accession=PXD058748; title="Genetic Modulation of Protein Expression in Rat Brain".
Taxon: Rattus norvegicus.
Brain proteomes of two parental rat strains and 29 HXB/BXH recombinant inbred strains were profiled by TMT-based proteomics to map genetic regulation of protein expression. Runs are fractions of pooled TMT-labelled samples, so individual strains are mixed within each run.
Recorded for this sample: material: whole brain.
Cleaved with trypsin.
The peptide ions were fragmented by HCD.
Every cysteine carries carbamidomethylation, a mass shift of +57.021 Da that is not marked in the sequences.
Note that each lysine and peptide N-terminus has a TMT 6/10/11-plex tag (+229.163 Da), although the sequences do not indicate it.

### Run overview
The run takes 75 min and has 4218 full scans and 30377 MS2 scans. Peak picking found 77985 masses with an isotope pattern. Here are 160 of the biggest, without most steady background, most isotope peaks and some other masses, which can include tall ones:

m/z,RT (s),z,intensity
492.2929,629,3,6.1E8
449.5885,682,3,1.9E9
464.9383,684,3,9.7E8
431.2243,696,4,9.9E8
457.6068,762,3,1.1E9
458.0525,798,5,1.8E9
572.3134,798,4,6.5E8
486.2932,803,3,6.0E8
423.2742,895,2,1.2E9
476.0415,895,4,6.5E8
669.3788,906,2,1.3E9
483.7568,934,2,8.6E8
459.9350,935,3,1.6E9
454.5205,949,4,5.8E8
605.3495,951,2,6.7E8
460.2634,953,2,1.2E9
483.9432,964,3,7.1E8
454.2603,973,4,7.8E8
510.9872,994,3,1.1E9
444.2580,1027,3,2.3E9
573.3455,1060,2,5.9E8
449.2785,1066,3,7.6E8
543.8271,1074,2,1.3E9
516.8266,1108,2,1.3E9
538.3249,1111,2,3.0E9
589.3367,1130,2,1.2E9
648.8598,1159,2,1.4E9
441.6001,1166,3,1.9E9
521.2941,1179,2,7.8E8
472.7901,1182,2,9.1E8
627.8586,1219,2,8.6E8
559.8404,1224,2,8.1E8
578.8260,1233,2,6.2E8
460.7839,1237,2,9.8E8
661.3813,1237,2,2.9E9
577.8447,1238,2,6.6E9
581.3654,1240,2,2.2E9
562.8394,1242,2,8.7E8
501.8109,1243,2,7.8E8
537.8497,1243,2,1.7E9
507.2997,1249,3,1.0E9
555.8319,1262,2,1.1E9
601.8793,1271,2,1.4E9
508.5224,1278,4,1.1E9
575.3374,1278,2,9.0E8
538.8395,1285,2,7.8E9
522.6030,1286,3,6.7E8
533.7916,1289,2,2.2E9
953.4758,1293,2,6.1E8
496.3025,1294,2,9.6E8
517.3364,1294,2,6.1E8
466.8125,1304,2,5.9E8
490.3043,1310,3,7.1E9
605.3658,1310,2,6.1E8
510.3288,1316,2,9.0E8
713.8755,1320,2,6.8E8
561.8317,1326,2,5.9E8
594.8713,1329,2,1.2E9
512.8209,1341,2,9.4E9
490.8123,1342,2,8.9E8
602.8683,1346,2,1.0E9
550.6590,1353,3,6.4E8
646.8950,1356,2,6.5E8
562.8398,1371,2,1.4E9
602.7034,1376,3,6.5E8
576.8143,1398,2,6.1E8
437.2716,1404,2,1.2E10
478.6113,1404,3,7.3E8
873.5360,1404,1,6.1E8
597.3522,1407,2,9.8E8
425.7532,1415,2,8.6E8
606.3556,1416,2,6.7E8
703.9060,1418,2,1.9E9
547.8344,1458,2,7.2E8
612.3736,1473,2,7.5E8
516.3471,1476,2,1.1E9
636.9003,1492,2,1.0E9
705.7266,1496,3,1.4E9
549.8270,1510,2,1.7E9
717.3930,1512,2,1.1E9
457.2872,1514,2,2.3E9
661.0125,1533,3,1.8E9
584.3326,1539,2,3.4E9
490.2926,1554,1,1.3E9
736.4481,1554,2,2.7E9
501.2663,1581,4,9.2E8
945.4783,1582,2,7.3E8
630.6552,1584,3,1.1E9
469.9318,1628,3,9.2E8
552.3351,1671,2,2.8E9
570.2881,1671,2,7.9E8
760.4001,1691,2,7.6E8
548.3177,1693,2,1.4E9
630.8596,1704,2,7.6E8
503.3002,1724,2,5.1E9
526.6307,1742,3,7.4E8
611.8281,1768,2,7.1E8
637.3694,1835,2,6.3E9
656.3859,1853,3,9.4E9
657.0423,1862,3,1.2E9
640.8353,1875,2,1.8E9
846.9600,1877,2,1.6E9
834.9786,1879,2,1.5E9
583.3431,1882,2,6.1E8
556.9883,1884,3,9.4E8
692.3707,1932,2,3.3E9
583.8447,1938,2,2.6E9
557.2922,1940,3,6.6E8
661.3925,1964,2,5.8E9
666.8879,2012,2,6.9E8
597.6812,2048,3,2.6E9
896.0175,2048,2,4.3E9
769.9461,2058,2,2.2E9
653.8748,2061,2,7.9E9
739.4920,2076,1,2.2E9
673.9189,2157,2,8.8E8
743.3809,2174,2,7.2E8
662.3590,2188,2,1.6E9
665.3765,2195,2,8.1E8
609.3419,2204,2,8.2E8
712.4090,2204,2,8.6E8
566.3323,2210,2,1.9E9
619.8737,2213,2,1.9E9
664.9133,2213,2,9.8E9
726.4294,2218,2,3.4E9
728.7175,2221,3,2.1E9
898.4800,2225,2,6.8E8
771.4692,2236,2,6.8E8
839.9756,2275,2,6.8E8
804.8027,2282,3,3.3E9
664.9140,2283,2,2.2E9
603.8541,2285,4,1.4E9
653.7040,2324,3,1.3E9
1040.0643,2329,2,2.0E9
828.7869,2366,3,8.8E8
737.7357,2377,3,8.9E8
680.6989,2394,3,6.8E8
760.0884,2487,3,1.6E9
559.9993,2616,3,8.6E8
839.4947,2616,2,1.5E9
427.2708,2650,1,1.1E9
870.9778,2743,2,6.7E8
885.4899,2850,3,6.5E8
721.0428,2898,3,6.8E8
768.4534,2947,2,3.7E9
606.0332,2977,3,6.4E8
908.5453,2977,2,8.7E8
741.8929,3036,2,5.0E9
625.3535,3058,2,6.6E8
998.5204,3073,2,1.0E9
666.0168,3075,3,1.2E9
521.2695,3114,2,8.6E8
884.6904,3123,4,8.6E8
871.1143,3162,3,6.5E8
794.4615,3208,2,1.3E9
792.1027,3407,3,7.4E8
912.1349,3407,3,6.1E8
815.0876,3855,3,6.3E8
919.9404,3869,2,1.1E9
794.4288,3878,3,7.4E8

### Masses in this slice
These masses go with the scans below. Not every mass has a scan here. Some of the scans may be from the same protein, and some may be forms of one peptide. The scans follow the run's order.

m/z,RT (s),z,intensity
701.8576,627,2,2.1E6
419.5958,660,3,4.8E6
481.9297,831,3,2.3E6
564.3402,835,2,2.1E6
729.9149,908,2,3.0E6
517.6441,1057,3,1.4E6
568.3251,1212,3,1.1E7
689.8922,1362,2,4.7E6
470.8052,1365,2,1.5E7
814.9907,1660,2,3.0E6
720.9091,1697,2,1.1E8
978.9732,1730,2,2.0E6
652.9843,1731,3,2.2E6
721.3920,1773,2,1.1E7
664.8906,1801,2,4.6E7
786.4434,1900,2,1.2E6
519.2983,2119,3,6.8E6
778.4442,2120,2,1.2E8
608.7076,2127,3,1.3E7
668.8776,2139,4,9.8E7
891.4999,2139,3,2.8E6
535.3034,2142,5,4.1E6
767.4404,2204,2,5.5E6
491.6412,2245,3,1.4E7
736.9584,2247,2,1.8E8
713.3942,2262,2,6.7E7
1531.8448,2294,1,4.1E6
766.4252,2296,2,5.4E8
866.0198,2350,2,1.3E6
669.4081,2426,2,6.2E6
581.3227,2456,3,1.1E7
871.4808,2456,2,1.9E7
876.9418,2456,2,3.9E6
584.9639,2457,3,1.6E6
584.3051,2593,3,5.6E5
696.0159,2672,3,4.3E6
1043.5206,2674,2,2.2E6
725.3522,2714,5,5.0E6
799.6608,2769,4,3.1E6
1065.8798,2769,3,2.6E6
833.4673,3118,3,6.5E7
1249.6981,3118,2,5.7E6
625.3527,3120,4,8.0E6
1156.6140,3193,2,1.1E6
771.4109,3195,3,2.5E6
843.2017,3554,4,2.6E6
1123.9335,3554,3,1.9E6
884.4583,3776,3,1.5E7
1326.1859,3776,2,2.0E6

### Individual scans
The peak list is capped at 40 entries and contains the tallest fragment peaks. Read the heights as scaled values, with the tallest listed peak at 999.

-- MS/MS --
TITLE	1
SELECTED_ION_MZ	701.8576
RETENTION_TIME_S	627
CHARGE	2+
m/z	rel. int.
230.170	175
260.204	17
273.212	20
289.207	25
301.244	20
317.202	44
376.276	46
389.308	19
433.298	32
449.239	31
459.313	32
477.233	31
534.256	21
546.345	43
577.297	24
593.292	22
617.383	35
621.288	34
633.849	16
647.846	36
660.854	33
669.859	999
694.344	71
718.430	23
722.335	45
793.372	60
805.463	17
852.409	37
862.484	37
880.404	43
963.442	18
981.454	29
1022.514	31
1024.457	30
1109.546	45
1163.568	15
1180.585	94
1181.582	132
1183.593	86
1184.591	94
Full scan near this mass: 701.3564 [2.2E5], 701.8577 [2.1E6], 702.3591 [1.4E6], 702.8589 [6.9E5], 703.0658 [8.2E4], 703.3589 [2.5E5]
Peptide: SCGSTASM[Oxidation]K [0.90]
Annotation: 230.170 (intact tag); 289.207 (a1+); 317.202 (b1+); 376.276 (y1+); 449.239 (a2+); 459.313 (y2-CH4SO+); 477.233 (b2+); 534.256 (b3+); 546.345 (y3-CH4SO+); 593.292 (a4+); 617.383 (y4-CH4SO+); 621.288 (b4+); 669.859 (p-CH4SO++); 694.344 (a5+); 718.430 (y5-CH4SO+); 722.335 (b5+); 793.372 (b6+); 805.463 (y6-CH4SO+); 852.409 (a7+); 862.484 (y7-CH4SO+); 880.404 (b7+); 963.442 (b8-CH4SO+); 1022.514 (y8-CH4SO+)

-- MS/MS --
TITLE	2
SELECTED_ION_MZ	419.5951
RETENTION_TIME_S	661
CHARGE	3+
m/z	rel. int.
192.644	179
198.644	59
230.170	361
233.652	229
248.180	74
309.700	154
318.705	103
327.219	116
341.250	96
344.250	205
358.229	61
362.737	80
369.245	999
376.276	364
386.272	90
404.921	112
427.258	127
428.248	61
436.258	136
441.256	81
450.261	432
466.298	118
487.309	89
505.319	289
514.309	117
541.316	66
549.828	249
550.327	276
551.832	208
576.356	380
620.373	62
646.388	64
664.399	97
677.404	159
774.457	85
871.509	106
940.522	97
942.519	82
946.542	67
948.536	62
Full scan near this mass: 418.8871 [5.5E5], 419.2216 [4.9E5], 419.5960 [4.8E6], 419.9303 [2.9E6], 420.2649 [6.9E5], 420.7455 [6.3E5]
Peptide: RPPTAEK [0.99]
Annotation: 230.170 (intact tag); 233.652 (b2-NH3++); 376.276 (y1+); 386.272 (b1+); 436.258 (y6++); 441.256 (b6++); 466.298 (b2-NH3+); 487.309 (y2-H2O+); 505.319 (y2+); 576.356 (y3+); 664.399 (b4-NH3+); 677.404 (y4+); 774.457 (y5+); 871.509 (y6+)

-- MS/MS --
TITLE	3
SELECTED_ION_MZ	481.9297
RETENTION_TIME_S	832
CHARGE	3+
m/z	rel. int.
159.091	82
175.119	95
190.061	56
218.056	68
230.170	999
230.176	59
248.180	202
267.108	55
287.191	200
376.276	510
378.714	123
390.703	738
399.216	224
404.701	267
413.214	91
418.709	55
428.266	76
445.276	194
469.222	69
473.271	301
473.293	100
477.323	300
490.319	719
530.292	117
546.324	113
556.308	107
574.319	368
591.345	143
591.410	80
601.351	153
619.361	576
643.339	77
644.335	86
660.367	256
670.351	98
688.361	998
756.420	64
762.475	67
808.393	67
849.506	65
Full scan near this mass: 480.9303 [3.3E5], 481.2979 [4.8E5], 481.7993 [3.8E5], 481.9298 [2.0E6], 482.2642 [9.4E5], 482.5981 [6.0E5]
Peptide: GWTNHENK [0.99]
Annotation: 159.091 (W immonium); 230.170 (intact tag); 267.108 (internal HE); 287.191 (b1+); 376.276 (y1+); 378.714 (y4++); 404.701 (b5-NH3++); 413.214 (b5++); 445.276 (a2+); 469.222 (b6-NH3++); 473.271 (b2+); 473.293 (y2-NH3+); 490.319 (y2+); 546.324 (a3+); 556.308 (b3-H2O+); 574.319 (b3+); 601.351 (y3-H2O+); 619.361 (y3+); 660.367 (a4+); 670.351 (b4-H2O+); 688.361 (b4+); 756.420 (y4+); 808.393 (b5-NH3+)

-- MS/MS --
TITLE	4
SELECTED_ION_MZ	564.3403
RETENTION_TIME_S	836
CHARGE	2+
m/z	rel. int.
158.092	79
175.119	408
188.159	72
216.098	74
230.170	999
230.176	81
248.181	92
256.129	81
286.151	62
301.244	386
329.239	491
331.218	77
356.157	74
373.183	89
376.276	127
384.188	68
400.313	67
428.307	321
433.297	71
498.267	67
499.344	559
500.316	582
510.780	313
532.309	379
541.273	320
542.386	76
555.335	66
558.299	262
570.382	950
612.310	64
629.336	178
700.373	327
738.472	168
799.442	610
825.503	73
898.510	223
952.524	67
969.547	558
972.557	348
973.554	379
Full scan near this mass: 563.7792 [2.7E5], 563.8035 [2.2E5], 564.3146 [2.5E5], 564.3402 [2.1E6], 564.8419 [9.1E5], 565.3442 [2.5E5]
Peptide: VVAAPASQR [0.99]
Annotation: 158.092 (y1-NH3+); 175.119 (y1+); 216.098 (internal SQ); 230.170 (intact tag); 256.129 (internal PAS); 286.151 (y2-NH3+); 301.244 (a1+); 329.239 (b1+); 373.183 (y3-NH3+); 384.188 (internal PASQ); 400.313 (a2+); 428.307 (b2+); 499.344 (b3+); 541.273 (y5-NH3+); 542.386 (a4+); 555.335 (p-H2O++); 558.299 (y5+); 570.382 (b4+); 612.310 (y6-NH3+); 629.336 (y6+); 700.373 (y7+); 738.472 (b6+); 799.442 (y8+); 825.503 (b7+)

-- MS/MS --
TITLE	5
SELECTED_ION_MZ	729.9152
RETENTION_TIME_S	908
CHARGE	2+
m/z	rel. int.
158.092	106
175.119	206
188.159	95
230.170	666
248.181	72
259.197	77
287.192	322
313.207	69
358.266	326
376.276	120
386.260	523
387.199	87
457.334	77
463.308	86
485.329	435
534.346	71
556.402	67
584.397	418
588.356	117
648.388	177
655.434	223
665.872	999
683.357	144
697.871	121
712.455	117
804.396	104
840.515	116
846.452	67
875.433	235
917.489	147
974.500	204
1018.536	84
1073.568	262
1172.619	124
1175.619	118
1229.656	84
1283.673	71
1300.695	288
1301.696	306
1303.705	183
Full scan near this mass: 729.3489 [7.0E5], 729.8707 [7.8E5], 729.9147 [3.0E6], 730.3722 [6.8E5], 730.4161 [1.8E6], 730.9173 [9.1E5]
Peptide: GVVVAGQSQTGAR [0.99]
Annotation: 158.092 (y1-NH3+); 175.119 (y1+); 230.170 (intact tag); 259.197 (a1+); 287.192 (b1+); 358.266 (a2+); 386.260 (b2+); 387.199 (y4-NH3+); 457.334 (a3+); 485.329 (b3+); 556.402 (a4+); 584.397 (b4+); 655.434 (b5+); 712.455 (b6+); 804.396 (y8+); 840.515 (b7+); 875.433 (y9+); 974.500 (y10+); 1073.568 (y11+)

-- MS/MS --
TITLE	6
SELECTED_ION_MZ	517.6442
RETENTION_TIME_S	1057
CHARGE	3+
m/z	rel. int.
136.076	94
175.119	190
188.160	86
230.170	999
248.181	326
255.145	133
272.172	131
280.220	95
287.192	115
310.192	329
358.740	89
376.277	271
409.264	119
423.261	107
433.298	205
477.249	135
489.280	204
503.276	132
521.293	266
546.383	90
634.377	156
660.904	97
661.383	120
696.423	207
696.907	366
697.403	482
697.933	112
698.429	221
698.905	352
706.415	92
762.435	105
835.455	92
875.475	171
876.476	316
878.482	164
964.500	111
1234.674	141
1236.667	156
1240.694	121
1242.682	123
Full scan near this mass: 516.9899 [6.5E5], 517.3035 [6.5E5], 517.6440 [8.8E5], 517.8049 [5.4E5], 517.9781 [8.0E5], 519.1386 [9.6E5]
Peptide: KEECLGK [0.99]
Annotation: 230.170 (intact tag); 358.740 (b2++); 376.277 (y1+); 423.261 (b3++); 433.298 (y2+); 503.276 (b4++); 546.383 (y3+); 706.415 (y4+); 835.455 (y5+); 964.500 (y6+)

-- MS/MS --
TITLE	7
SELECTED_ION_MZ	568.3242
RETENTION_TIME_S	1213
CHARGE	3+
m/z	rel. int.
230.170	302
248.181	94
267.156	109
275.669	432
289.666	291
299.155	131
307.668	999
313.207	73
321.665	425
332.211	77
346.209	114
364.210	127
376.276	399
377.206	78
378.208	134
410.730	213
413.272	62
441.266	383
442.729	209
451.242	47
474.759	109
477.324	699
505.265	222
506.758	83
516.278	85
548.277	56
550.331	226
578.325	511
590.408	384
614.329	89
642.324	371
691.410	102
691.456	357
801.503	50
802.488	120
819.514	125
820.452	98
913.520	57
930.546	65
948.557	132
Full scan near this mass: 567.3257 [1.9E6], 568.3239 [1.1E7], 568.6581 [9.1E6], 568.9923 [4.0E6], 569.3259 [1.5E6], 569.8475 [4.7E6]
Peptide: M[Oxidation]QHLEQTLTK [0.99]
Annotation: 230.170 (intact tag); 321.665 (b3++); 376.276 (y1+); 377.206 (b1+); 378.208 (b4++); 441.266 (b2-CH4SO+); 442.729 (b5++); 477.324 (y2+); 505.265 (b2+); 506.758 (b6++); 548.277 (b7-H2O++); 578.325 (b3-CH4SO+); 590.408 (y3+); 614.329 (a3+); 642.324 (b3+); 691.410 (b4-CH4SO+); 691.456 (y4+); 801.503 (y5-H2O+); 802.488 (y5-NH3+); 819.514 (y5+); 820.452 (b5-CH4SO+); 930.546 (y6-H2O+); 948.557 (y6+)

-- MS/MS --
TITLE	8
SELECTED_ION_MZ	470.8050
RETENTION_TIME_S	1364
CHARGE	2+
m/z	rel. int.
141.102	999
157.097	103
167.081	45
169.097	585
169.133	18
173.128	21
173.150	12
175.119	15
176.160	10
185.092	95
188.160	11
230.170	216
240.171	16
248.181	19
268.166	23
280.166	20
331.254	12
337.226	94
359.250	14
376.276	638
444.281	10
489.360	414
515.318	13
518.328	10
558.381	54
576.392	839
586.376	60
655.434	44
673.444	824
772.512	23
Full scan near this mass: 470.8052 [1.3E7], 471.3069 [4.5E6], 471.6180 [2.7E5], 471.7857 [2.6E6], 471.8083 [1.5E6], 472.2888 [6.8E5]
Peptide: no confident match

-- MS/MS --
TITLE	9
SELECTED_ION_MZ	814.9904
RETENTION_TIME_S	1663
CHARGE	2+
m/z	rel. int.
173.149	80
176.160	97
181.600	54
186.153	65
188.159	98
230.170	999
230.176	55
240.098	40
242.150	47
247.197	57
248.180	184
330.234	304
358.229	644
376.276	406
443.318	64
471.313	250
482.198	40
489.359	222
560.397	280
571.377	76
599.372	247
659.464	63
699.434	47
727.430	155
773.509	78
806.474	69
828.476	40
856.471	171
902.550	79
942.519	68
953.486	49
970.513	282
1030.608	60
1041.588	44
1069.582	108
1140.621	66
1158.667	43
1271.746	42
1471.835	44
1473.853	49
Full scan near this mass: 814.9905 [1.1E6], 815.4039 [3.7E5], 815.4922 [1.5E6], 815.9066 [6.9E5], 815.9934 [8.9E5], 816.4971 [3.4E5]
Peptide: QLQQENVALK [0.99]
Annotation: 230.170 (intact tag); 242.150 (internal LQ); 330.234 (a1+); 358.229 (b1+); 376.276 (y1+); 443.318 (a2+); 471.313 (b2+); 489.359 (y2+); 560.397 (y3+); 571.377 (a3+); 599.372 (b3+); 659.464 (y4+); 699.434 (a4+); 727.430 (b4+); 773.509 (y5+); 806.474 (p-NH3++); 828.476 (a5+); 856.471 (b5+); 902.550 (y6+); 942.519 (a6+); 953.486 (b6-NH3+); 970.513 (b6+); 1030.608 (y7+); 1041.588 (a7+); 1069.582 (b7+); 1140.621 (b8+); 1158.667 (y8+); 1271.746 (y9+)

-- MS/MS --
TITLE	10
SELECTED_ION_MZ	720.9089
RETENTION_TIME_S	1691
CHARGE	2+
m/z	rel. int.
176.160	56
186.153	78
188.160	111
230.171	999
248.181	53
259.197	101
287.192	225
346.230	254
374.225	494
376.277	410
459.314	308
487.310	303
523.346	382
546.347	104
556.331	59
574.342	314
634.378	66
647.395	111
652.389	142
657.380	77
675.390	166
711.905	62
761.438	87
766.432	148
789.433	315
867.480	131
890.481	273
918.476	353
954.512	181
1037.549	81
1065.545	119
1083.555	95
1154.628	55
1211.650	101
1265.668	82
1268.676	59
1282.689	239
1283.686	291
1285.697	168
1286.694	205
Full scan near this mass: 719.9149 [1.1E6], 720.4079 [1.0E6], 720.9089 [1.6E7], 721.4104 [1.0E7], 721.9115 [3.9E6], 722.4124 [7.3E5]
Peptide: GSLSTNEFK [0.99]
Annotation: 230.171 (intact tag); 259.197 (a1+); 287.192 (b1+); 346.230 (a2+); 374.225 (b2+); 376.277 (y1+); 459.314 (a3+); 487.310 (b3+); 523.346 (y2+); 546.347 (a4+); 556.331 (b4-H2O+); 574.342 (b4+); 634.378 (y3-H2O+); 647.395 (a5+); 652.389 (y3+); 657.380 (b5-H2O+); 675.390 (b5+); 711.905 (p-H2O++); 761.438 (a6+); 766.432 (y4+); 789.433 (b6+); 867.480 (y5+); 890.481 (a7+); 918.476 (b7+); 954.512 (y6+); 1037.549 (a8+); 1065.545 (b8+); 1154.628 (y8+)

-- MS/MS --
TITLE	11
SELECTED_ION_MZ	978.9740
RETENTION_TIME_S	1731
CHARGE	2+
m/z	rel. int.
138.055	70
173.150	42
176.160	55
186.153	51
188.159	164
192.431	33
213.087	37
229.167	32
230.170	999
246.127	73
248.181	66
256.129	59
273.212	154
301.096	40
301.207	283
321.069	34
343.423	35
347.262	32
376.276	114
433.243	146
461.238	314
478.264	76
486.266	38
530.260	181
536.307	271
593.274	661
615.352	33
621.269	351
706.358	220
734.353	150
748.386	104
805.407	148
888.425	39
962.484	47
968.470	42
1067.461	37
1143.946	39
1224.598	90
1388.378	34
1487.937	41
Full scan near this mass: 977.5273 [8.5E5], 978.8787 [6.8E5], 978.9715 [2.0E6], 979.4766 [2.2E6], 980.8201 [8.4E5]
Peptide: ACCLPGTYGPDCK [0.99]
Annotation: 213.087 (internal PD); 230.170 (intact tag); 256.129 (internal PGT); 273.212 (a1+); 301.207 (b1+); 321.069 (internal CC); 376.276 (y1+); 433.243 (a2+); 461.238 (b2+); 536.307 (y2+); 593.274 (a3+); 621.269 (b3+); 706.358 (a4+); 734.353 (b4+); 748.386 (y4+); 805.407 (y5+); 888.425 (b6+); 968.470 (y6+)

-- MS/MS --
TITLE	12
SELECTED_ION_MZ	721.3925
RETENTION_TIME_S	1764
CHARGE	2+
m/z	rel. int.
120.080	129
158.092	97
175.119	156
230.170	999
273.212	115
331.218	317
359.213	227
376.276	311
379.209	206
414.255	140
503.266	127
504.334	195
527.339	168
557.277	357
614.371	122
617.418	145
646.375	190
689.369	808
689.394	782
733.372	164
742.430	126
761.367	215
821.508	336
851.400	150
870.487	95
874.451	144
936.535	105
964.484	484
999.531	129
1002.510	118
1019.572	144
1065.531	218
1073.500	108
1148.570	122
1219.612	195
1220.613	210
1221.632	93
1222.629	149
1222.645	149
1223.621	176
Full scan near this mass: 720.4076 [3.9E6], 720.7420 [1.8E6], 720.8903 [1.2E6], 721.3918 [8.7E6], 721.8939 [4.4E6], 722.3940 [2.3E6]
Peptide: EM[Oxidation]DGFLQK [0.99]
Annotation: 120.080 (F immonium); 230.170 (intact tag); 331.218 (a1+); 359.213 (b1+); 376.276 (y1+); 504.334 (y2+); 557.277 (b3-CH4SO+); 617.418 (y3+); 689.394 (p-CH4SO++); 761.367 (b5-CH4SO+); 821.508 (y5+); 874.451 (b6-CH4SO+); 936.535 (y6+); 1002.510 (b7-CH4SO+); 1019.572 (y7-CH4SO+)

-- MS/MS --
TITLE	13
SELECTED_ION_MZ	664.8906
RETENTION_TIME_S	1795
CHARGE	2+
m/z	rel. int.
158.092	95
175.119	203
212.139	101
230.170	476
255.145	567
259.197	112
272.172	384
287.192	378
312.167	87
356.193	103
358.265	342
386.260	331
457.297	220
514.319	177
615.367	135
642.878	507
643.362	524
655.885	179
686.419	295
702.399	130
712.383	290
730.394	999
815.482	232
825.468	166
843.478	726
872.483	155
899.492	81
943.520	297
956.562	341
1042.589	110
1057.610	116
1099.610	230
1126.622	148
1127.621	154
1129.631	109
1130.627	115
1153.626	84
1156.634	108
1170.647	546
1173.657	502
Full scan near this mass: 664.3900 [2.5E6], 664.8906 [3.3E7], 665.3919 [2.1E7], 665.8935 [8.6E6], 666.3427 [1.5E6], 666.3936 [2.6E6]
Peptide: GVAGESLLTPR [0.99]
Annotation: 158.092 (y1-NH3+); 175.119 (y1+); 230.170 (intact tag); 255.145 (y2-NH3+); 259.197 (a1+); 272.172 (y2+); 287.192 (b1+); 356.193 (y3-NH3+); 358.265 (a2+); 386.260 (b2+); 457.297 (b3+); 514.319 (b4+); 615.367 (a5+); 643.362 (b5+); 655.885 (p-H2O++); 686.419 (y6+); 702.399 (a6+); 712.383 (b6-H2O+); 730.394 (b6+); 815.482 (a7+); 825.468 (b7-H2O+); 843.478 (b7+); 872.483 (y8+); 943.520 (y9+); 956.562 (b8+); 1042.589 (y10+); 1057.610 (b9+)

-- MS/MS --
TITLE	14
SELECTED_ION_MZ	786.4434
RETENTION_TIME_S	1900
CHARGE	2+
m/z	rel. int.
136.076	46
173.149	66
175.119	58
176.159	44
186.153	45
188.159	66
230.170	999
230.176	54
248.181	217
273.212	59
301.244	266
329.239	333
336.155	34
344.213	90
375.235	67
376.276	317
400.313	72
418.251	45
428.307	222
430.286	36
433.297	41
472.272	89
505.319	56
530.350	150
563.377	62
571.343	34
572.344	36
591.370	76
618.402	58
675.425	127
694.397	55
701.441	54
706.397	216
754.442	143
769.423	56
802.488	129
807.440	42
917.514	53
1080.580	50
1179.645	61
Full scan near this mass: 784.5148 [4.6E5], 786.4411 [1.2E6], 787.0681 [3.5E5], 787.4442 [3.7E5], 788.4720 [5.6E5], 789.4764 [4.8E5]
Peptide: VVYDTM[Oxidation]IEK [0.99]
Annotation: 136.076 (Y immonium); 230.170 (intact tag); 301.244 (a1+); 329.239 (b1+); 376.276 (y1+); 400.313 (a2+); 428.307 (b2+); 505.319 (y2+); 563.377 (a3+); 591.370 (b3+); 618.402 (y3+); 701.441 (y4-CH4SO+); 706.397 (b4+); 754.442 (p-CH4SO++); 802.488 (y5-CH4SO+); 807.440 (b5+); 917.514 (y6-CH4SO+); 1080.580 (y7-CH4SO+); 1179.645 (y8-CH4SO+)

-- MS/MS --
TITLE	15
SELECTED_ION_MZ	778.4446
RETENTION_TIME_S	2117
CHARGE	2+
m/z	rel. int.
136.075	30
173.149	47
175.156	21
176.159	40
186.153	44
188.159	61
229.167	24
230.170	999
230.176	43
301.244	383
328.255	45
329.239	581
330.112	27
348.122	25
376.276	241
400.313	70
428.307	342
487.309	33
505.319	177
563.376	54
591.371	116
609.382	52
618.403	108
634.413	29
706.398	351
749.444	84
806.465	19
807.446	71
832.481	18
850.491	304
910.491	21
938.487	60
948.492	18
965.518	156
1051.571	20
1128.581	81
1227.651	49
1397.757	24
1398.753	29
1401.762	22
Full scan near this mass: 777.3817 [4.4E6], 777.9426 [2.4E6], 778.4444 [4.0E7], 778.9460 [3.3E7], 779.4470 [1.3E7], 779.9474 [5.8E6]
Relative to scan 14, this peptide measures about 16.00 Da lighter. Recurring here: that scan's b1+, b2+, b3+, b4+, b5+, y1+, y2+ and y3+.
Peptide: VVYDTMIEK [0.99]
Annotation: 136.075 (Y immonium); 230.170 (intact tag); 301.244 (a1+); 329.239 (b1+); 330.112 (internal DTM-H2O); 348.122 (internal DTM); 376.276 (y1+); 400.313 (a2+); 428.307 (b2+); 487.309 (y2-H2O+); 505.319 (y2+); 563.376 (a3+); 591.371 (b3+); 618.403 (y3+); 706.398 (b4+); 749.444 (y4+); 807.446 (b5+); 832.481 (y5-H2O+); 850.491 (y5+); 910.491 (a6+); 938.487 (b6+); 948.492 (y6-NH3+); 965.518 (y6+); 1051.571 (b7+); 1128.581 (y7+); 1227.651 (y8+)

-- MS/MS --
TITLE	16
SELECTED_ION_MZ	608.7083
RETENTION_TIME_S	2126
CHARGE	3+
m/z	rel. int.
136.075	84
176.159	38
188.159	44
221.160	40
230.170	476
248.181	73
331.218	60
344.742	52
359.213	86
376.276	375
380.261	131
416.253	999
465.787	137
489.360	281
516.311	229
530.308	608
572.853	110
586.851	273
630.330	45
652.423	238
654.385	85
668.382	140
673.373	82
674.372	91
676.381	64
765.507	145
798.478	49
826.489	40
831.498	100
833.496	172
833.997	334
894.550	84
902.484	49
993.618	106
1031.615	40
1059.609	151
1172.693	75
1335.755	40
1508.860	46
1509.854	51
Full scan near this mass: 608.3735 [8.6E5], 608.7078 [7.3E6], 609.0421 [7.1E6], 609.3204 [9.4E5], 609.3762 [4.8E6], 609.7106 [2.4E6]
Peptide: EKDVELYLK [0.99]
Annotation: 136.075 (Y immonium); 230.170 (intact tag); 331.218 (a1+); 359.213 (b1+); 376.276 (y1+); 416.253 (b3++); 465.787 (b4++); 489.360 (y2+); 530.308 (b5++); 586.851 (b6++); 652.423 (y3+); 668.382 (b7++); 765.507 (y4+); 831.498 (b3+); 894.550 (y5+); 993.618 (y6+); 1031.615 (a5+); 1059.609 (b5+); 1172.693 (b6+); 1335.755 (b7+)

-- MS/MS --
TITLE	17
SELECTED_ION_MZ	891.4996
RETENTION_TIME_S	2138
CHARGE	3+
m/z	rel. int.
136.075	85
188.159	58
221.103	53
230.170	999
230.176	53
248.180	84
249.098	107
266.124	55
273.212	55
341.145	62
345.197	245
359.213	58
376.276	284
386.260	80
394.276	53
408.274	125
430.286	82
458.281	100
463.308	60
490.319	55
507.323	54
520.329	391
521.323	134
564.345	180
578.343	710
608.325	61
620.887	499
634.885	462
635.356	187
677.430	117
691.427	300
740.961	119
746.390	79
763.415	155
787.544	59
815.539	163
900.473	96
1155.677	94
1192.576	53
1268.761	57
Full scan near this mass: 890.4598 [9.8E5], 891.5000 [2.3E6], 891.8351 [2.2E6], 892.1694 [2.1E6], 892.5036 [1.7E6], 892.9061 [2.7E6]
Peptide: DIKPENLLVYEHQDGSK [0.99]
Annotation: 136.075 (Y immonium); 230.170 (intact tag); 266.124 (internal HQ); 341.145 (internal PEN); 345.197 (b1+); 376.276 (y1+); 408.274 (b3++); 430.286 (a2+); 458.281 (b2+); 463.308 (y2+); 520.329 (y3+); 521.323 (b5++); 578.343 (b6++); 634.885 (b7++); 635.356 (y4+); 691.427 (b8++); 740.961 (b9++); 746.390 (y5-NH3+); 763.415 (y5+); 787.544 (a3+); 815.539 (b3+); 900.473 (y6+); 1155.677 (b6+); 1192.576 (y8+); 1268.761 (b7+)

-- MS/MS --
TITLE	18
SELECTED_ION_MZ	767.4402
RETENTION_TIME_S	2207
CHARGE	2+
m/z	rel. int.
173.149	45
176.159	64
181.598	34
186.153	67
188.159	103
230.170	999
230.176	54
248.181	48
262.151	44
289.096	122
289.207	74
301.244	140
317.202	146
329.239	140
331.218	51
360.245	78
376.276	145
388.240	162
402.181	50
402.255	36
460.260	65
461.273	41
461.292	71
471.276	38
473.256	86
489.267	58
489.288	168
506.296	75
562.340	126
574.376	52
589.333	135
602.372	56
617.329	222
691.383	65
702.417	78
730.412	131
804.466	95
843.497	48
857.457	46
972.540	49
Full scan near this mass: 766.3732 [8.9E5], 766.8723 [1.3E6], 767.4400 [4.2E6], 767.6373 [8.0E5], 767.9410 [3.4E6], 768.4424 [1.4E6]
Peptide: VCQILEGEK [0.99]
Annotation: 230.170 (intact tag); 301.244 (a1+); 329.239 (b1+); 376.276 (y1+); 402.181 (internal CQI); 461.273 (a2+); 489.267 (b2+); 562.340 (y3+); 589.333 (a3+); 617.329 (b3+); 691.383 (y4+); 702.417 (a4+); 730.412 (b4+); 804.466 (y5+); 843.497 (b5+); 972.540 (b6+)

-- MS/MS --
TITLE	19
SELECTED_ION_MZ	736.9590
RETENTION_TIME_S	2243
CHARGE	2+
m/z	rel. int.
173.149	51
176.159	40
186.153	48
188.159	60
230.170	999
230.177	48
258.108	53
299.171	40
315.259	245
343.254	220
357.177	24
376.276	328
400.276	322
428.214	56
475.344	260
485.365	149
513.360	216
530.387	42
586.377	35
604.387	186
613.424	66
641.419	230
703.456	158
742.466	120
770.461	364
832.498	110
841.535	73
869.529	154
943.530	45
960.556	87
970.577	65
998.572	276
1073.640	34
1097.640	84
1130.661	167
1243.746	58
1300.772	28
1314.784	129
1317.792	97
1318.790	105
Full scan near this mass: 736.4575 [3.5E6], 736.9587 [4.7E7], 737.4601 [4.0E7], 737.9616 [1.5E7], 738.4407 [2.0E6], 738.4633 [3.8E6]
Peptide: IGLQEVEVK [0.99]
Annotation: 230.170 (intact tag); 258.108 (internal QE); 299.171 (internal GLQ); 315.259 (a1+); 343.254 (b1+); 357.177 (internal QEV); 376.276 (y1+); 400.276 (b2+); 428.214 (internal GLQE); 475.344 (y2+); 485.365 (a3+); 513.360 (b3+); 586.377 (y3-H2O+); 604.387 (y3+); 613.424 (a4+); 641.419 (b4+); 703.456 (y4+); 742.466 (a5+); 770.461 (b5+); 832.498 (y5+); 841.535 (a6+); 869.529 (b6+); 943.530 (y6-NH3+); 960.556 (y6+); 970.577 (a7+); 998.572 (b7+); 1073.640 (y7+); 1097.640 (b8+); 1130.661 (y8+)

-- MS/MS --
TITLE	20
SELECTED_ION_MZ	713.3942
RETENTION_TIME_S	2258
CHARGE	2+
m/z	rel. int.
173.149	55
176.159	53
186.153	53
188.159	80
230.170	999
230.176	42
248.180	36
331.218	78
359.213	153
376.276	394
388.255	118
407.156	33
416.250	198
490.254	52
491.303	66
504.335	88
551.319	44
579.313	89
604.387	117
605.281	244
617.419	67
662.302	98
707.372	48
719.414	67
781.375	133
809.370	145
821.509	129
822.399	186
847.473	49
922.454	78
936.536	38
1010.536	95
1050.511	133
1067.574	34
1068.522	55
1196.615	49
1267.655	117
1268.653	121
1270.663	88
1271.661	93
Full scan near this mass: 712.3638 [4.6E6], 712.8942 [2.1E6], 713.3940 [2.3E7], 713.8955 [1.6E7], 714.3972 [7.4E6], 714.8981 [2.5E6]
Relative to scan 12, this peptide measures about 16.00 Da lighter. Shared peaks include scan 12's b1+, y1+, y2+, y3+, y5+ and y6+.
Peptide: EMDGFLQK [0.99]
Annotation: 230.170 (intact tag); 331.218 (a1+); 359.213 (b1+); 376.276 (y1+); 490.254 (b2+); 504.335 (y2+); 605.281 (b3+); 617.419 (y3+); 662.302 (b4+); 781.375 (a5+); 809.370 (b5+); 821.509 (y5+); 922.454 (b6+); 936.536 (y6+); 1050.511 (b7+); 1067.574 (y7+)

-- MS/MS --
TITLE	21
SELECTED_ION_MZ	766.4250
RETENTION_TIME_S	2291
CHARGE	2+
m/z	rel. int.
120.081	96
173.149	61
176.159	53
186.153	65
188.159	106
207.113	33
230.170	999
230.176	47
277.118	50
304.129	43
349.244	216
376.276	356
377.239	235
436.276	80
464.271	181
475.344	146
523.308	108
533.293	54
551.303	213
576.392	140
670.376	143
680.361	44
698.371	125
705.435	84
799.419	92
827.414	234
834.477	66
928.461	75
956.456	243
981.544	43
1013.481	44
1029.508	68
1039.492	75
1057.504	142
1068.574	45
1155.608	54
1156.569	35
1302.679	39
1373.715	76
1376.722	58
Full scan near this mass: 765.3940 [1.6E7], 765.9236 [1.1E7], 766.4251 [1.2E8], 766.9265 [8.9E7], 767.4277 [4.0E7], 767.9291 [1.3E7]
Peptide: FSSFEETVK [0.99]
Annotation: 120.081 (F immonium); 230.170 (intact tag); 277.118 (internal FE); 349.244 (a1+); 376.276 (y1+); 377.239 (b1+); 436.276 (a2+); 464.271 (b2+); 475.344 (y2+); 523.308 (a3+); 533.293 (b3-H2O+); 551.303 (b3+); 576.392 (y3+); 670.376 (a4+); 680.361 (b4-H2O+); 698.371 (b4+); 705.435 (y4+); 799.419 (a5+); 827.414 (b5+); 834.477 (y5+); 928.461 (a6+); 956.456 (b6+); 981.544 (y6+); 1029.508 (a7+); 1039.492 (b7-H2O+); 1057.504 (b7+); 1068.574 (y7+); 1155.608 (y8+); 1156.569 (b8+)

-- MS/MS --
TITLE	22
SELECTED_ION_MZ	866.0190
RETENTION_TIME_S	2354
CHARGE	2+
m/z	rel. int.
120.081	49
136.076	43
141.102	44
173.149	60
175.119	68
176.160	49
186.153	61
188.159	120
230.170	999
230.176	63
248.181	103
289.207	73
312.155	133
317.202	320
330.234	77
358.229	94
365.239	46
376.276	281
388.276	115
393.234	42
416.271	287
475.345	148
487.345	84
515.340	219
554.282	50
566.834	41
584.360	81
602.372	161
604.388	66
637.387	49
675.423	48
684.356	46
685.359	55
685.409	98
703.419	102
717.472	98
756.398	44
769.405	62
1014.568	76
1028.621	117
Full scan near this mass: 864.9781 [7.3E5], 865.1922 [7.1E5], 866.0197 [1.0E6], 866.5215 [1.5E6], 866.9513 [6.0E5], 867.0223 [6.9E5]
Peptide: SVVSTPVDLEVK [0.99]
Annotation: 230.170 (intact tag); 289.207 (a1+); 312.155 (internal PVD); 317.202 (b1+); 376.276 (y1+); 388.276 (a2+); 416.271 (b2+); 475.345 (y2+); 487.345 (a3+); 515.340 (b3+); 554.282 (internal PVDLE); 584.360 (b4-H2O+); 602.372 (b4+); 604.388 (y3+); 675.423 (a5+); 685.409 (b5-H2O+); 703.419 (b5+); 717.472 (y4+); 1014.568 (b8+); 1028.621 (y7+)

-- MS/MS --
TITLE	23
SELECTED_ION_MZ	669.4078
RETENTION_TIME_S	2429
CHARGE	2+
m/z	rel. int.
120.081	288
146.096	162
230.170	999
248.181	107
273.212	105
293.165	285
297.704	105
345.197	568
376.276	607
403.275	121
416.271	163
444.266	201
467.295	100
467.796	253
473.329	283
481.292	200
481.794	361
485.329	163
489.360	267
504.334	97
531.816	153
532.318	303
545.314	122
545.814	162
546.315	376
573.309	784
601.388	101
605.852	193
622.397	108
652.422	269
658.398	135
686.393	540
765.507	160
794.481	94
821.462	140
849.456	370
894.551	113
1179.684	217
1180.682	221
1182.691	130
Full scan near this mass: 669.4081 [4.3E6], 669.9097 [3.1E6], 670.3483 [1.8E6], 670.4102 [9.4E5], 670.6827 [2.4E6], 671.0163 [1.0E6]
Against scan 16, the neutral mass is about 486.30 Da lighter. Shared peaks include scan 16's y1+, y2+, y3+, y4+ and y5+. Shifted by that mass: scan 16's b3+ to 345.197 (b1+ here), b5+ to 573.309 (b3+ here), b6+ to 686.393 (b4+ here), b7+ to 849.456 (b5+ here).
Peptide: DVELYLK [0.99]
Annotation: 230.170 (intact tag); 345.197 (b1+); 376.276 (y1+); 416.271 (a2+); 444.266 (b2+); 489.360 (y2+); 545.314 (a3+); 573.309 (b3+); 652.422 (y3+); 658.398 (a4+); 686.393 (b4+); 765.507 (y4+); 821.462 (a5+); 849.456 (b5+); 894.551 (y5+)

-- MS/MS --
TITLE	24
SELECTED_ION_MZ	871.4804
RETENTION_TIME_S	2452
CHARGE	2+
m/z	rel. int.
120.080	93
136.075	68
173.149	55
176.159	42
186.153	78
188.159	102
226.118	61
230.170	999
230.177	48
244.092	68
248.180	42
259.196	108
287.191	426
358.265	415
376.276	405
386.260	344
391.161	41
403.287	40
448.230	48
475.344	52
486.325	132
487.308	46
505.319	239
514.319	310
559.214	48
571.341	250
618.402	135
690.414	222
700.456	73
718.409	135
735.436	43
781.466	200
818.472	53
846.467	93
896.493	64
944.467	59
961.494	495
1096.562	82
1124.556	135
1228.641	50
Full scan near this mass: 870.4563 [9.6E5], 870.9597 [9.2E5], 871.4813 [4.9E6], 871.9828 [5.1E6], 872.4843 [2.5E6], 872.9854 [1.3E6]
Peptide: GVQGFQDYIEK [0.99]
Annotation: 120.080 (F immonium); 136.075 (Y immonium); 230.170 (intact tag); 244.092 (internal QD); 259.196 (a1+); 287.191 (b1+); 358.265 (a2+); 376.276 (y1+); 386.260 (b2+); 391.161 (internal FQD); 486.325 (a3+); 487.308 (y2-H2O+); 505.319 (y2+); 514.319 (b3+); 571.341 (b4+); 618.402 (y3+); 690.414 (a5+); 718.409 (b5+); 781.466 (y4+); 818.472 (a6+); 846.467 (b6+); 896.493 (y5+); 944.467 (b7-NH3+); 961.494 (b7+); 1096.562 (a8+); 1124.556 (b8+); 1228.641 (y8+)

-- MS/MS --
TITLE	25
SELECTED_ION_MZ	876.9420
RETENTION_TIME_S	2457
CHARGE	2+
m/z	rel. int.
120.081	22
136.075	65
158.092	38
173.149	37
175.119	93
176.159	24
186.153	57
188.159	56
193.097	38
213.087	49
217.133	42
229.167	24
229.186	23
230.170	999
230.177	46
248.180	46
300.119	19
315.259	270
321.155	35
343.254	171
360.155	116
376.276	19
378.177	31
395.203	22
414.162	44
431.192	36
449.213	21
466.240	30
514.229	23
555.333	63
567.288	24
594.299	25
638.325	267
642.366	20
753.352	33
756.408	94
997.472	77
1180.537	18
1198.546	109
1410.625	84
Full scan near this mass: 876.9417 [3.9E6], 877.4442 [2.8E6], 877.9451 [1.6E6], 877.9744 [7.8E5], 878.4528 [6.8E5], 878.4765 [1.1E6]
Peptide: IPDSNPFDATAGYR [0.99]
Annotation: 120.081 (F immonium); 136.075 (Y immonium); 158.092 (y1-NH3+); 175.119 (y1+); 213.087 (internal PD); 230.170 (intact tag); 300.119 (internal PDS); 315.259 (a1+); 321.155 (y2-NH3+); 343.254 (b1+); 360.155 (internal PFD); 378.177 (y3-NH3+); 395.203 (y3+); 414.162 (internal PDSN); 431.192 (internal PFDA); 449.213 (y4-NH3+); 466.240 (y4+); 555.333 (b3+); 567.288 (y5+); 638.325 (y6+); 642.366 (b4+); 753.352 (y7+); 756.408 (b5+); 997.472 (y9+); 1180.537 (y11-H2O+); 1198.546 (y11+); 1410.625 (y13+)

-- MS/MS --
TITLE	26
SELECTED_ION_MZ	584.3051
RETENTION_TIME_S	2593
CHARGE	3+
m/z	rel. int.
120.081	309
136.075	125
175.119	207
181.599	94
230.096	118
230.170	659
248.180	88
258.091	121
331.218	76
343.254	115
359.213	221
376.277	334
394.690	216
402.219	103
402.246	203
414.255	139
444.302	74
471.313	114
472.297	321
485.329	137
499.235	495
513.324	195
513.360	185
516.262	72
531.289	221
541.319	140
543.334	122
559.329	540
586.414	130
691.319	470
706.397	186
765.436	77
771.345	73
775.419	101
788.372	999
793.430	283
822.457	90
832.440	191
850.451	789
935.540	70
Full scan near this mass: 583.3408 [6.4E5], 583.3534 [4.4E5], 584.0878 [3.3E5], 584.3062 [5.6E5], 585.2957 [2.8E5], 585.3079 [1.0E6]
Peptide: ELSFSGIPCEGGLR [0.99]
Annotation: 120.081 (F immonium); 175.119 (y1+); 230.096 (internal PC-CO); 230.170 (intact tag); 258.091 (internal PC); 331.218 (a1+); 359.213 (b1+); 394.690 (y7++); 402.246 (y4+); 444.302 (a2+); 472.297 (b2+); 531.289 (y5+); 541.319 (b3-H2O+); 559.329 (b3+); 691.319 (y6+); 706.397 (b4+); 765.436 (a5+); 771.345 (y7-NH3+); 775.419 (b5-H2O+); 788.372 (y7+); 793.430 (b5+); 822.457 (a6+); 832.440 (b6-H2O+); 850.451 (b6+)

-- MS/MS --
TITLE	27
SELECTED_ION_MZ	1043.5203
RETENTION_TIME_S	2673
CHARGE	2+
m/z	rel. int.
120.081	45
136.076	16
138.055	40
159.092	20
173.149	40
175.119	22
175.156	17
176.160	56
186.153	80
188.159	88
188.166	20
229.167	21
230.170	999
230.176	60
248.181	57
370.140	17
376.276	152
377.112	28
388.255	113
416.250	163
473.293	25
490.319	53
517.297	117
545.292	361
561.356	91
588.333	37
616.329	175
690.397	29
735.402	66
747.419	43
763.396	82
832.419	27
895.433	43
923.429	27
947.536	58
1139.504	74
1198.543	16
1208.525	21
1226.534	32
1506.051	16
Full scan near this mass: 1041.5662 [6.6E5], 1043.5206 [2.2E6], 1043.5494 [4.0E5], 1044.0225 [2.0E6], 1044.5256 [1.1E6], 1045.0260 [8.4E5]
Peptide: WEAFCTDSLGEANK [0.99]
Annotation: 120.081 (F immonium); 159.092 (W immonium); 230.170 (intact tag); 376.276 (y1+); 377.112 (internal CTD); 388.255 (a1+); 416.250 (b1+); 473.293 (y2-NH3+); 490.319 (y2+); 517.297 (a2+); 545.292 (b2+); 561.356 (y3+); 588.333 (a3+); 616.329 (b3+); 690.397 (y4+); 735.402 (a4+); 747.419 (y5+); 763.396 (b4+); 895.433 (a5+); 923.429 (b5+); 947.536 (y7+); 1139.504 (b7+); 1198.543 (a8+); 1208.525 (b8-H2O+); 1226.534 (b8+)

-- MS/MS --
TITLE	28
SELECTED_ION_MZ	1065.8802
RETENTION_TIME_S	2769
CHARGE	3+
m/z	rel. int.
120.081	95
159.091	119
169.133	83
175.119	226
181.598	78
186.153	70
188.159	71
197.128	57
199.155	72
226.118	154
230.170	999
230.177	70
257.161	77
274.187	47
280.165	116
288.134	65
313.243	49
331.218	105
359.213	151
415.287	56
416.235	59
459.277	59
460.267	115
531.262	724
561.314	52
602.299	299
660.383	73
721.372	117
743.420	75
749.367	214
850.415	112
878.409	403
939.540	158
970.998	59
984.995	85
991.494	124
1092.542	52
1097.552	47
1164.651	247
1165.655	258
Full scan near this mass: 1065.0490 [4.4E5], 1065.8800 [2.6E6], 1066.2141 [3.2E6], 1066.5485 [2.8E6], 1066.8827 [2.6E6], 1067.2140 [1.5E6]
Peptide: EGDAFELTCEATGKPQPVM[Oxidation]VTWVR [0.99]
Annotation: 120.081 (F immonium); 159.091 (W immonium); 169.133 (internal PV-CO); 175.119 (y1+); 197.128 (internal PV); 226.118 (internal PQ); 230.170 (intact tag); 257.161 (y2-NH3+); 274.187 (y2+); 288.134 (internal TW); 331.218 (a1+); 359.213 (b1+); 415.287 (internal GK); 416.235 (b2+); 460.267 (y3+); 531.262 (b3+); 561.314 (y4+); 602.299 (b4+); 660.383 (y5+); 721.372 (a5+); 743.420 (y6-CH4SO+); 749.367 (b5+); 850.415 (a6+); 878.409 (b6+); 939.540 (y8-CH4SO+); 991.494 (b7+); 1092.542 (b8+); 1164.651 (y10-CH4SO+); 1165.655 (y10-CH4SO+ isotope)

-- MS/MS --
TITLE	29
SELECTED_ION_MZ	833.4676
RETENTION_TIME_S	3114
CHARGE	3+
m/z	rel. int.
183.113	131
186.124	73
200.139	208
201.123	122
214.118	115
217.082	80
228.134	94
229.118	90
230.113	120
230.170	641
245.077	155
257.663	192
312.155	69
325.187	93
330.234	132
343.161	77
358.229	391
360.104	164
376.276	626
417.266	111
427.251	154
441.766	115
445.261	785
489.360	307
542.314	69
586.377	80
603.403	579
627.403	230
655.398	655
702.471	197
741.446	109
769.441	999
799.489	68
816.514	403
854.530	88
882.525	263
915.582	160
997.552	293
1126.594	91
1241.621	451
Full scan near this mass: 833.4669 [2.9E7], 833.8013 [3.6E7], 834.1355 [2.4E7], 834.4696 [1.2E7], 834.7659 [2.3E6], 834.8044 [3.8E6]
Peptide: QSPINIDEDLTQVNVNLK [0.99]
Annotation: 186.124 (internal VN-CO); 200.139 (internal IN-CO); 201.123 (internal ID-CO); 214.118 (internal VN); 217.082 (internal DE-CO); 228.134 (internal IN); 229.118 (internal ID); 230.113 (internal TQ); 230.170 (intact tag); 245.077 (internal DE); 325.187 (internal PIN); 330.234 (a1+); 343.161 (internal NID); 358.229 (b1+); 360.104 (internal DED); 376.276 (y1+); 417.266 (a2+); 427.251 (b2-H2O+); 445.261 (b2+); 489.360 (y2+); 542.314 (b3+); 586.377 (y3-NH3+); 603.403 (y3+); 627.403 (a4+); 655.398 (b4+); 702.471 (y4+); 741.446 (a5+); 769.441 (b5+); 799.489 (y5-NH3+); 816.514 (y5+); 854.530 (a6+); 882.525 (b6+); 915.582 (y6+); 997.552 (b7+); 1126.594 (b8+); 1241.621 (b9+)

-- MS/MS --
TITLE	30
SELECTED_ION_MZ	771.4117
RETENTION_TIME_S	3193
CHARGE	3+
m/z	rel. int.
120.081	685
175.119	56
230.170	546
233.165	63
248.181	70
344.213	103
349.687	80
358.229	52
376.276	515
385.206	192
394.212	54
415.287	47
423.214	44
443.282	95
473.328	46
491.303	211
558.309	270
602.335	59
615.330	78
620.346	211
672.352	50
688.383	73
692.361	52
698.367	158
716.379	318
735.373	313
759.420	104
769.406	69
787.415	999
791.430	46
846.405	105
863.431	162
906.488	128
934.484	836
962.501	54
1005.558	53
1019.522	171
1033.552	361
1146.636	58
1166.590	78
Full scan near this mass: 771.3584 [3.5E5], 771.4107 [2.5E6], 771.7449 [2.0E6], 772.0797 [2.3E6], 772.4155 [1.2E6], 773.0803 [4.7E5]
Peptide: NVDGTAFVIFGVQDEDK [0.99]
Annotation: 120.081 (F immonium); 230.170 (intact tag); 344.213 (b1+); 376.276 (y1+); 415.287 (a2+); 423.214 (y5-H2O++); 443.282 (b2+); 491.303 (y2+); 558.309 (b3+); 602.335 (y3-H2O+); 615.330 (b4+); 620.346 (y3+); 688.383 (a5+); 698.367 (b5-H2O+); 716.379 (b5+); 735.373 (y4+); 759.420 (a6+); 769.406 (b6-H2O+); 787.415 (b6+); 846.405 (y5-NH3+); 863.431 (y5+); 906.488 (a7+); 934.484 (b7+); 962.501 (y6+); 1005.558 (a8+); 1019.522 (y7+); 1033.552 (b8+); 1146.636 (b9+); 1166.590 (y8+)

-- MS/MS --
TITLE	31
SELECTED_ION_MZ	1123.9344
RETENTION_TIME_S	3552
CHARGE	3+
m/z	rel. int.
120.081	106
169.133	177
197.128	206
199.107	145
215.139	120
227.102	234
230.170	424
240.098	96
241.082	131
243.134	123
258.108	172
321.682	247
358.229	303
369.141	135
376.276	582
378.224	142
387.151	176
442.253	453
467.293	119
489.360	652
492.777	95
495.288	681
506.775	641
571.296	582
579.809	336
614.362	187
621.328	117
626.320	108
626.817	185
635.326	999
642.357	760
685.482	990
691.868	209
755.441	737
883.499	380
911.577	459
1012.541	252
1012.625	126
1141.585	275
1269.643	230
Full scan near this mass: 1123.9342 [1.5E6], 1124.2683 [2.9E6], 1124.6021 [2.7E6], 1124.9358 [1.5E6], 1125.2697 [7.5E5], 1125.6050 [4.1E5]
Peptide: QHFIQEEQILEIDCTMLTPEPVLK [0.99]
Annotation: 120.081 (F immonium); 169.133 (internal PV-CO); 197.128 (internal PV); 199.107 (internal TP); 215.139 (internal LT); 227.102 (internal PE); 230.170 (intact tag); 240.098 (internal QE-H2O); 243.134 (internal LE); 258.108 (internal QE); 321.682 (b3++); 358.229 (b1+); 369.141 (internal QEE-H2O); 376.276 (y1+); 378.224 (b4++); 387.151 (internal QEE); 442.253 (b5++); 467.293 (a2+); 489.360 (y2+); 495.288 (b2+); 506.775 (b6++); 571.296 (b7++); 614.362 (a3+); 626.320 (b8-H2O++); 626.817 (b8-NH3++); 635.326 (b8++); 642.357 (b3+); 685.482 (y4+); 691.868 (b9++); 755.441 (b4+); 883.499 (b5+); 911.577 (y6+); 1012.541 (b6+); 1012.625 (y7+); 1141.585 (b7+); 1269.643 (b8+)

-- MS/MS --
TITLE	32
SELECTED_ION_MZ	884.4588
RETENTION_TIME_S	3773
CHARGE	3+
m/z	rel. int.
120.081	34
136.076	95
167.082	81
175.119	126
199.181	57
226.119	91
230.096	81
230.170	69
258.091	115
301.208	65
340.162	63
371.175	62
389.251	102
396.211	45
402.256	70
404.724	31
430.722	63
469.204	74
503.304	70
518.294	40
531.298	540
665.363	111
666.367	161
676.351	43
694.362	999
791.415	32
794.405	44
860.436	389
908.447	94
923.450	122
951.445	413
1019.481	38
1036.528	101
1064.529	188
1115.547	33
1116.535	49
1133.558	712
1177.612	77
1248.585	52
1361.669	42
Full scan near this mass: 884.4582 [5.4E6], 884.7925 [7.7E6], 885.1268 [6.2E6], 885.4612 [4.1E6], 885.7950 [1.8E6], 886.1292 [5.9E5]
Peptide: ATEYPCLLILDPQNEFETLR [0.99]
Annotation: 120.081 (F immonium); 136.076 (Y immonium); 175.119 (y1+); 226.119 (internal PQ); 230.096 (internal PC-CO); 230.170 (intact tag); 258.091 (internal PC); 301.208 (b1+); 340.162 (internal PQN); 371.175 (internal PCL); 389.251 (y3+); 402.256 (b2+); 469.204 (internal PQNE); 503.304 (a3+); 518.294 (y4+); 531.298 (b3+); 665.363 (y5+); 666.367 (a4+); 676.351 (b4-H2O+); 694.362 (b4+); 791.415 (b5+); 794.405 (y6+); 908.447 (y7+); 923.450 (a6+); 951.445 (b6+); 1019.481 (y8-NH3+); 1036.528 (a7+); 1064.529 (b7+); 1115.547 (y9-H2O+); 1116.535 (y9-NH3+); 1133.558 (y9+); 1177.612 (b8+); 1248.585 (y10+); 1361.669 (y11+)

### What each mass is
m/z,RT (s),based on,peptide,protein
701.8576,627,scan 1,SCGSTASM[Oxidation]K,Arhgap32
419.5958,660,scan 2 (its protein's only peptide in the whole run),RPPTAEK,Eml4 (rests on one peptide)
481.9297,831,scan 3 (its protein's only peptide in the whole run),GWTNHENK,Uevld (rests on one peptide)
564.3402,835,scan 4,VVAAPASQR,Gars1
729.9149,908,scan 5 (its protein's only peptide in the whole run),GVVVAGQSQTGAR,Atxn1l (rests on one peptide)
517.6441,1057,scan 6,KEECLGK,Golga1
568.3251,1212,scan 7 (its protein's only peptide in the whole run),M[Oxidation]QHLEQTLTK,Serpina1 (rests on one peptide)
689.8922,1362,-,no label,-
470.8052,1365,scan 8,no label,-
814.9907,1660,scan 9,QLQQENVALK,Golga1
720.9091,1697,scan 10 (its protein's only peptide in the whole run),GSLSTNEFK,S100a13 (rests on one peptide)
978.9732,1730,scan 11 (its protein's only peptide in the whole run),ACCLPGTYGPDCK,Creld2 (rests on one peptide)
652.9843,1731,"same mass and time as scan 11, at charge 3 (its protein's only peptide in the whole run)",ACCLPGTYGPDCK,Creld2 (rests on one peptide)
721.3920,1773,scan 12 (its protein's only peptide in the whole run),EM[Oxidation]DGFLQK,Pmm2 (rests on one peptide)
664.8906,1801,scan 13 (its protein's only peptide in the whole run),GVAGESLLTPR,Abhd3 (rests on one peptide)
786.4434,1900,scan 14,VVYDTM[Oxidation]IEK,Ptprz1
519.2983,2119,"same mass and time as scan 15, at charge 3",VVYDTMIEK,Ptprz1
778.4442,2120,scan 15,VVYDTMIEK,Ptprz1
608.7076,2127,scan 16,EKDVELYLK,Tbc1d13
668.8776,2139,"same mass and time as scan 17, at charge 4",DIKPENLLVYEHQDGSK,Dclk1
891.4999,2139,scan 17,DIKPENLLVYEHQDGSK,Dclk1
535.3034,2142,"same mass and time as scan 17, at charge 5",DIKPENLLVYEHQDGSK,Dclk1
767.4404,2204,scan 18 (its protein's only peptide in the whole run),VCQILEGEK,Insr (rests on one peptide)
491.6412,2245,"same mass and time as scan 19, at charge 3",IGLQEVEVK,C3
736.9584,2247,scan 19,IGLQEVEVK,C3
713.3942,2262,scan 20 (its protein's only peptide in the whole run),EMDGFLQK,Pmm2 (rests on one peptide)
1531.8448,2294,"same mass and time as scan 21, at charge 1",FSSFEETVK,Ptprz1
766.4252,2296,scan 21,FSSFEETVK,Ptprz1
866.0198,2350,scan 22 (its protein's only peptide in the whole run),SVVSTPVDLEVK,Scap (rests on one peptide)
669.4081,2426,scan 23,DVELYLK,Tbc1d13
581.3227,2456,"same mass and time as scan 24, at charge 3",GVQGFQDYIEK,Fam120a
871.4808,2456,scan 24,GVQGFQDYIEK,Fam120a
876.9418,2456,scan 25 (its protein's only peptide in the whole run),IPDSNPFDATAGYR,Rab11fip2 (rests on one peptide)
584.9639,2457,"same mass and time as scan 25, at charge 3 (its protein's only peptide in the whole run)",IPDSNPFDATAGYR,Rab11fip2 (rests on one peptide)
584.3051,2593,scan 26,ELSFSGIPCEGGLR,Tbc1d13
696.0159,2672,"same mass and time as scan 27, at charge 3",WEAFCTDSLGEANK,Ppp6r3
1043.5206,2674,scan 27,WEAFCTDSLGEANK,Ppp6r3
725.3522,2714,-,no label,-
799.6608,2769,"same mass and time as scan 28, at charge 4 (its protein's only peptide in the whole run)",EGDAFELTCEATGKPQPVM[Oxidation]VTWVR,Cadm1 (rests on one peptide)
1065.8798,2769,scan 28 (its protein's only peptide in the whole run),EGDAFELTCEATGKPQPVM[Oxidation]VTWVR,Cadm1 (rests on one peptide)
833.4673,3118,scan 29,QSPINIDEDLTQVNVNLK,Ptprz1
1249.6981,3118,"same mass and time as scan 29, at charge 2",QSPINIDEDLTQVNVNLK,Ptprz1
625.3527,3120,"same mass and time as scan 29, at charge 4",QSPINIDEDLTQVNVNLK,Ptprz1
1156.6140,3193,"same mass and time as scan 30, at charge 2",NVDGTAFVIFGVQDEDK,C3
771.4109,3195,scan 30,NVDGTAFVIFGVQDEDK,C3
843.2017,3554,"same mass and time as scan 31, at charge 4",QHFIQEEQILEIDCTMLTPEPVLK,Gars1
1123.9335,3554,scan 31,QHFIQEEQILEIDCTMLTPEPVLK,Gars1
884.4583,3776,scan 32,ATEYPCLLILDPQNEFETLR,Tbc1d13
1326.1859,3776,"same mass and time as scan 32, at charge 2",ATEYPCLLILDPQNEFETLR,Tbc1d13

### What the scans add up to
- Scans 4 and 31: 2 peptides of Glycine--tRNA ligase (Gars1, Q5I0G4). These scans cover residues 23-31 and 156-179 of its 728 residues.
- Scans 6 and 9: 2 peptides of Golgin subfamily A member 1 (Golga1, A6JEW1). These scans cover residues 191-197 and 439-448 of its 758 residues.
- Scans 14, 15, 21 and 29: 3 peptides of Receptor-type tyrosine-protein phosphatase zeta (Ptprz1, Q62656). These scans cover residues 61-78, 163-171 and 337-345 of its 2316 residues.
- Scans 16, 23, 26 and 32: 4 peptides of TBC1 domain family, member 13 (Tbc1d13, A0ABK0LAM5). These scans cover residues 89-102, 201-220 and 358-366 of its 461 residues.
- Scans 19 and 30: 2 peptides of Complement C3 (C3, P01026). These scans cover residues 264-280 and 905-913 of its 1663 residues.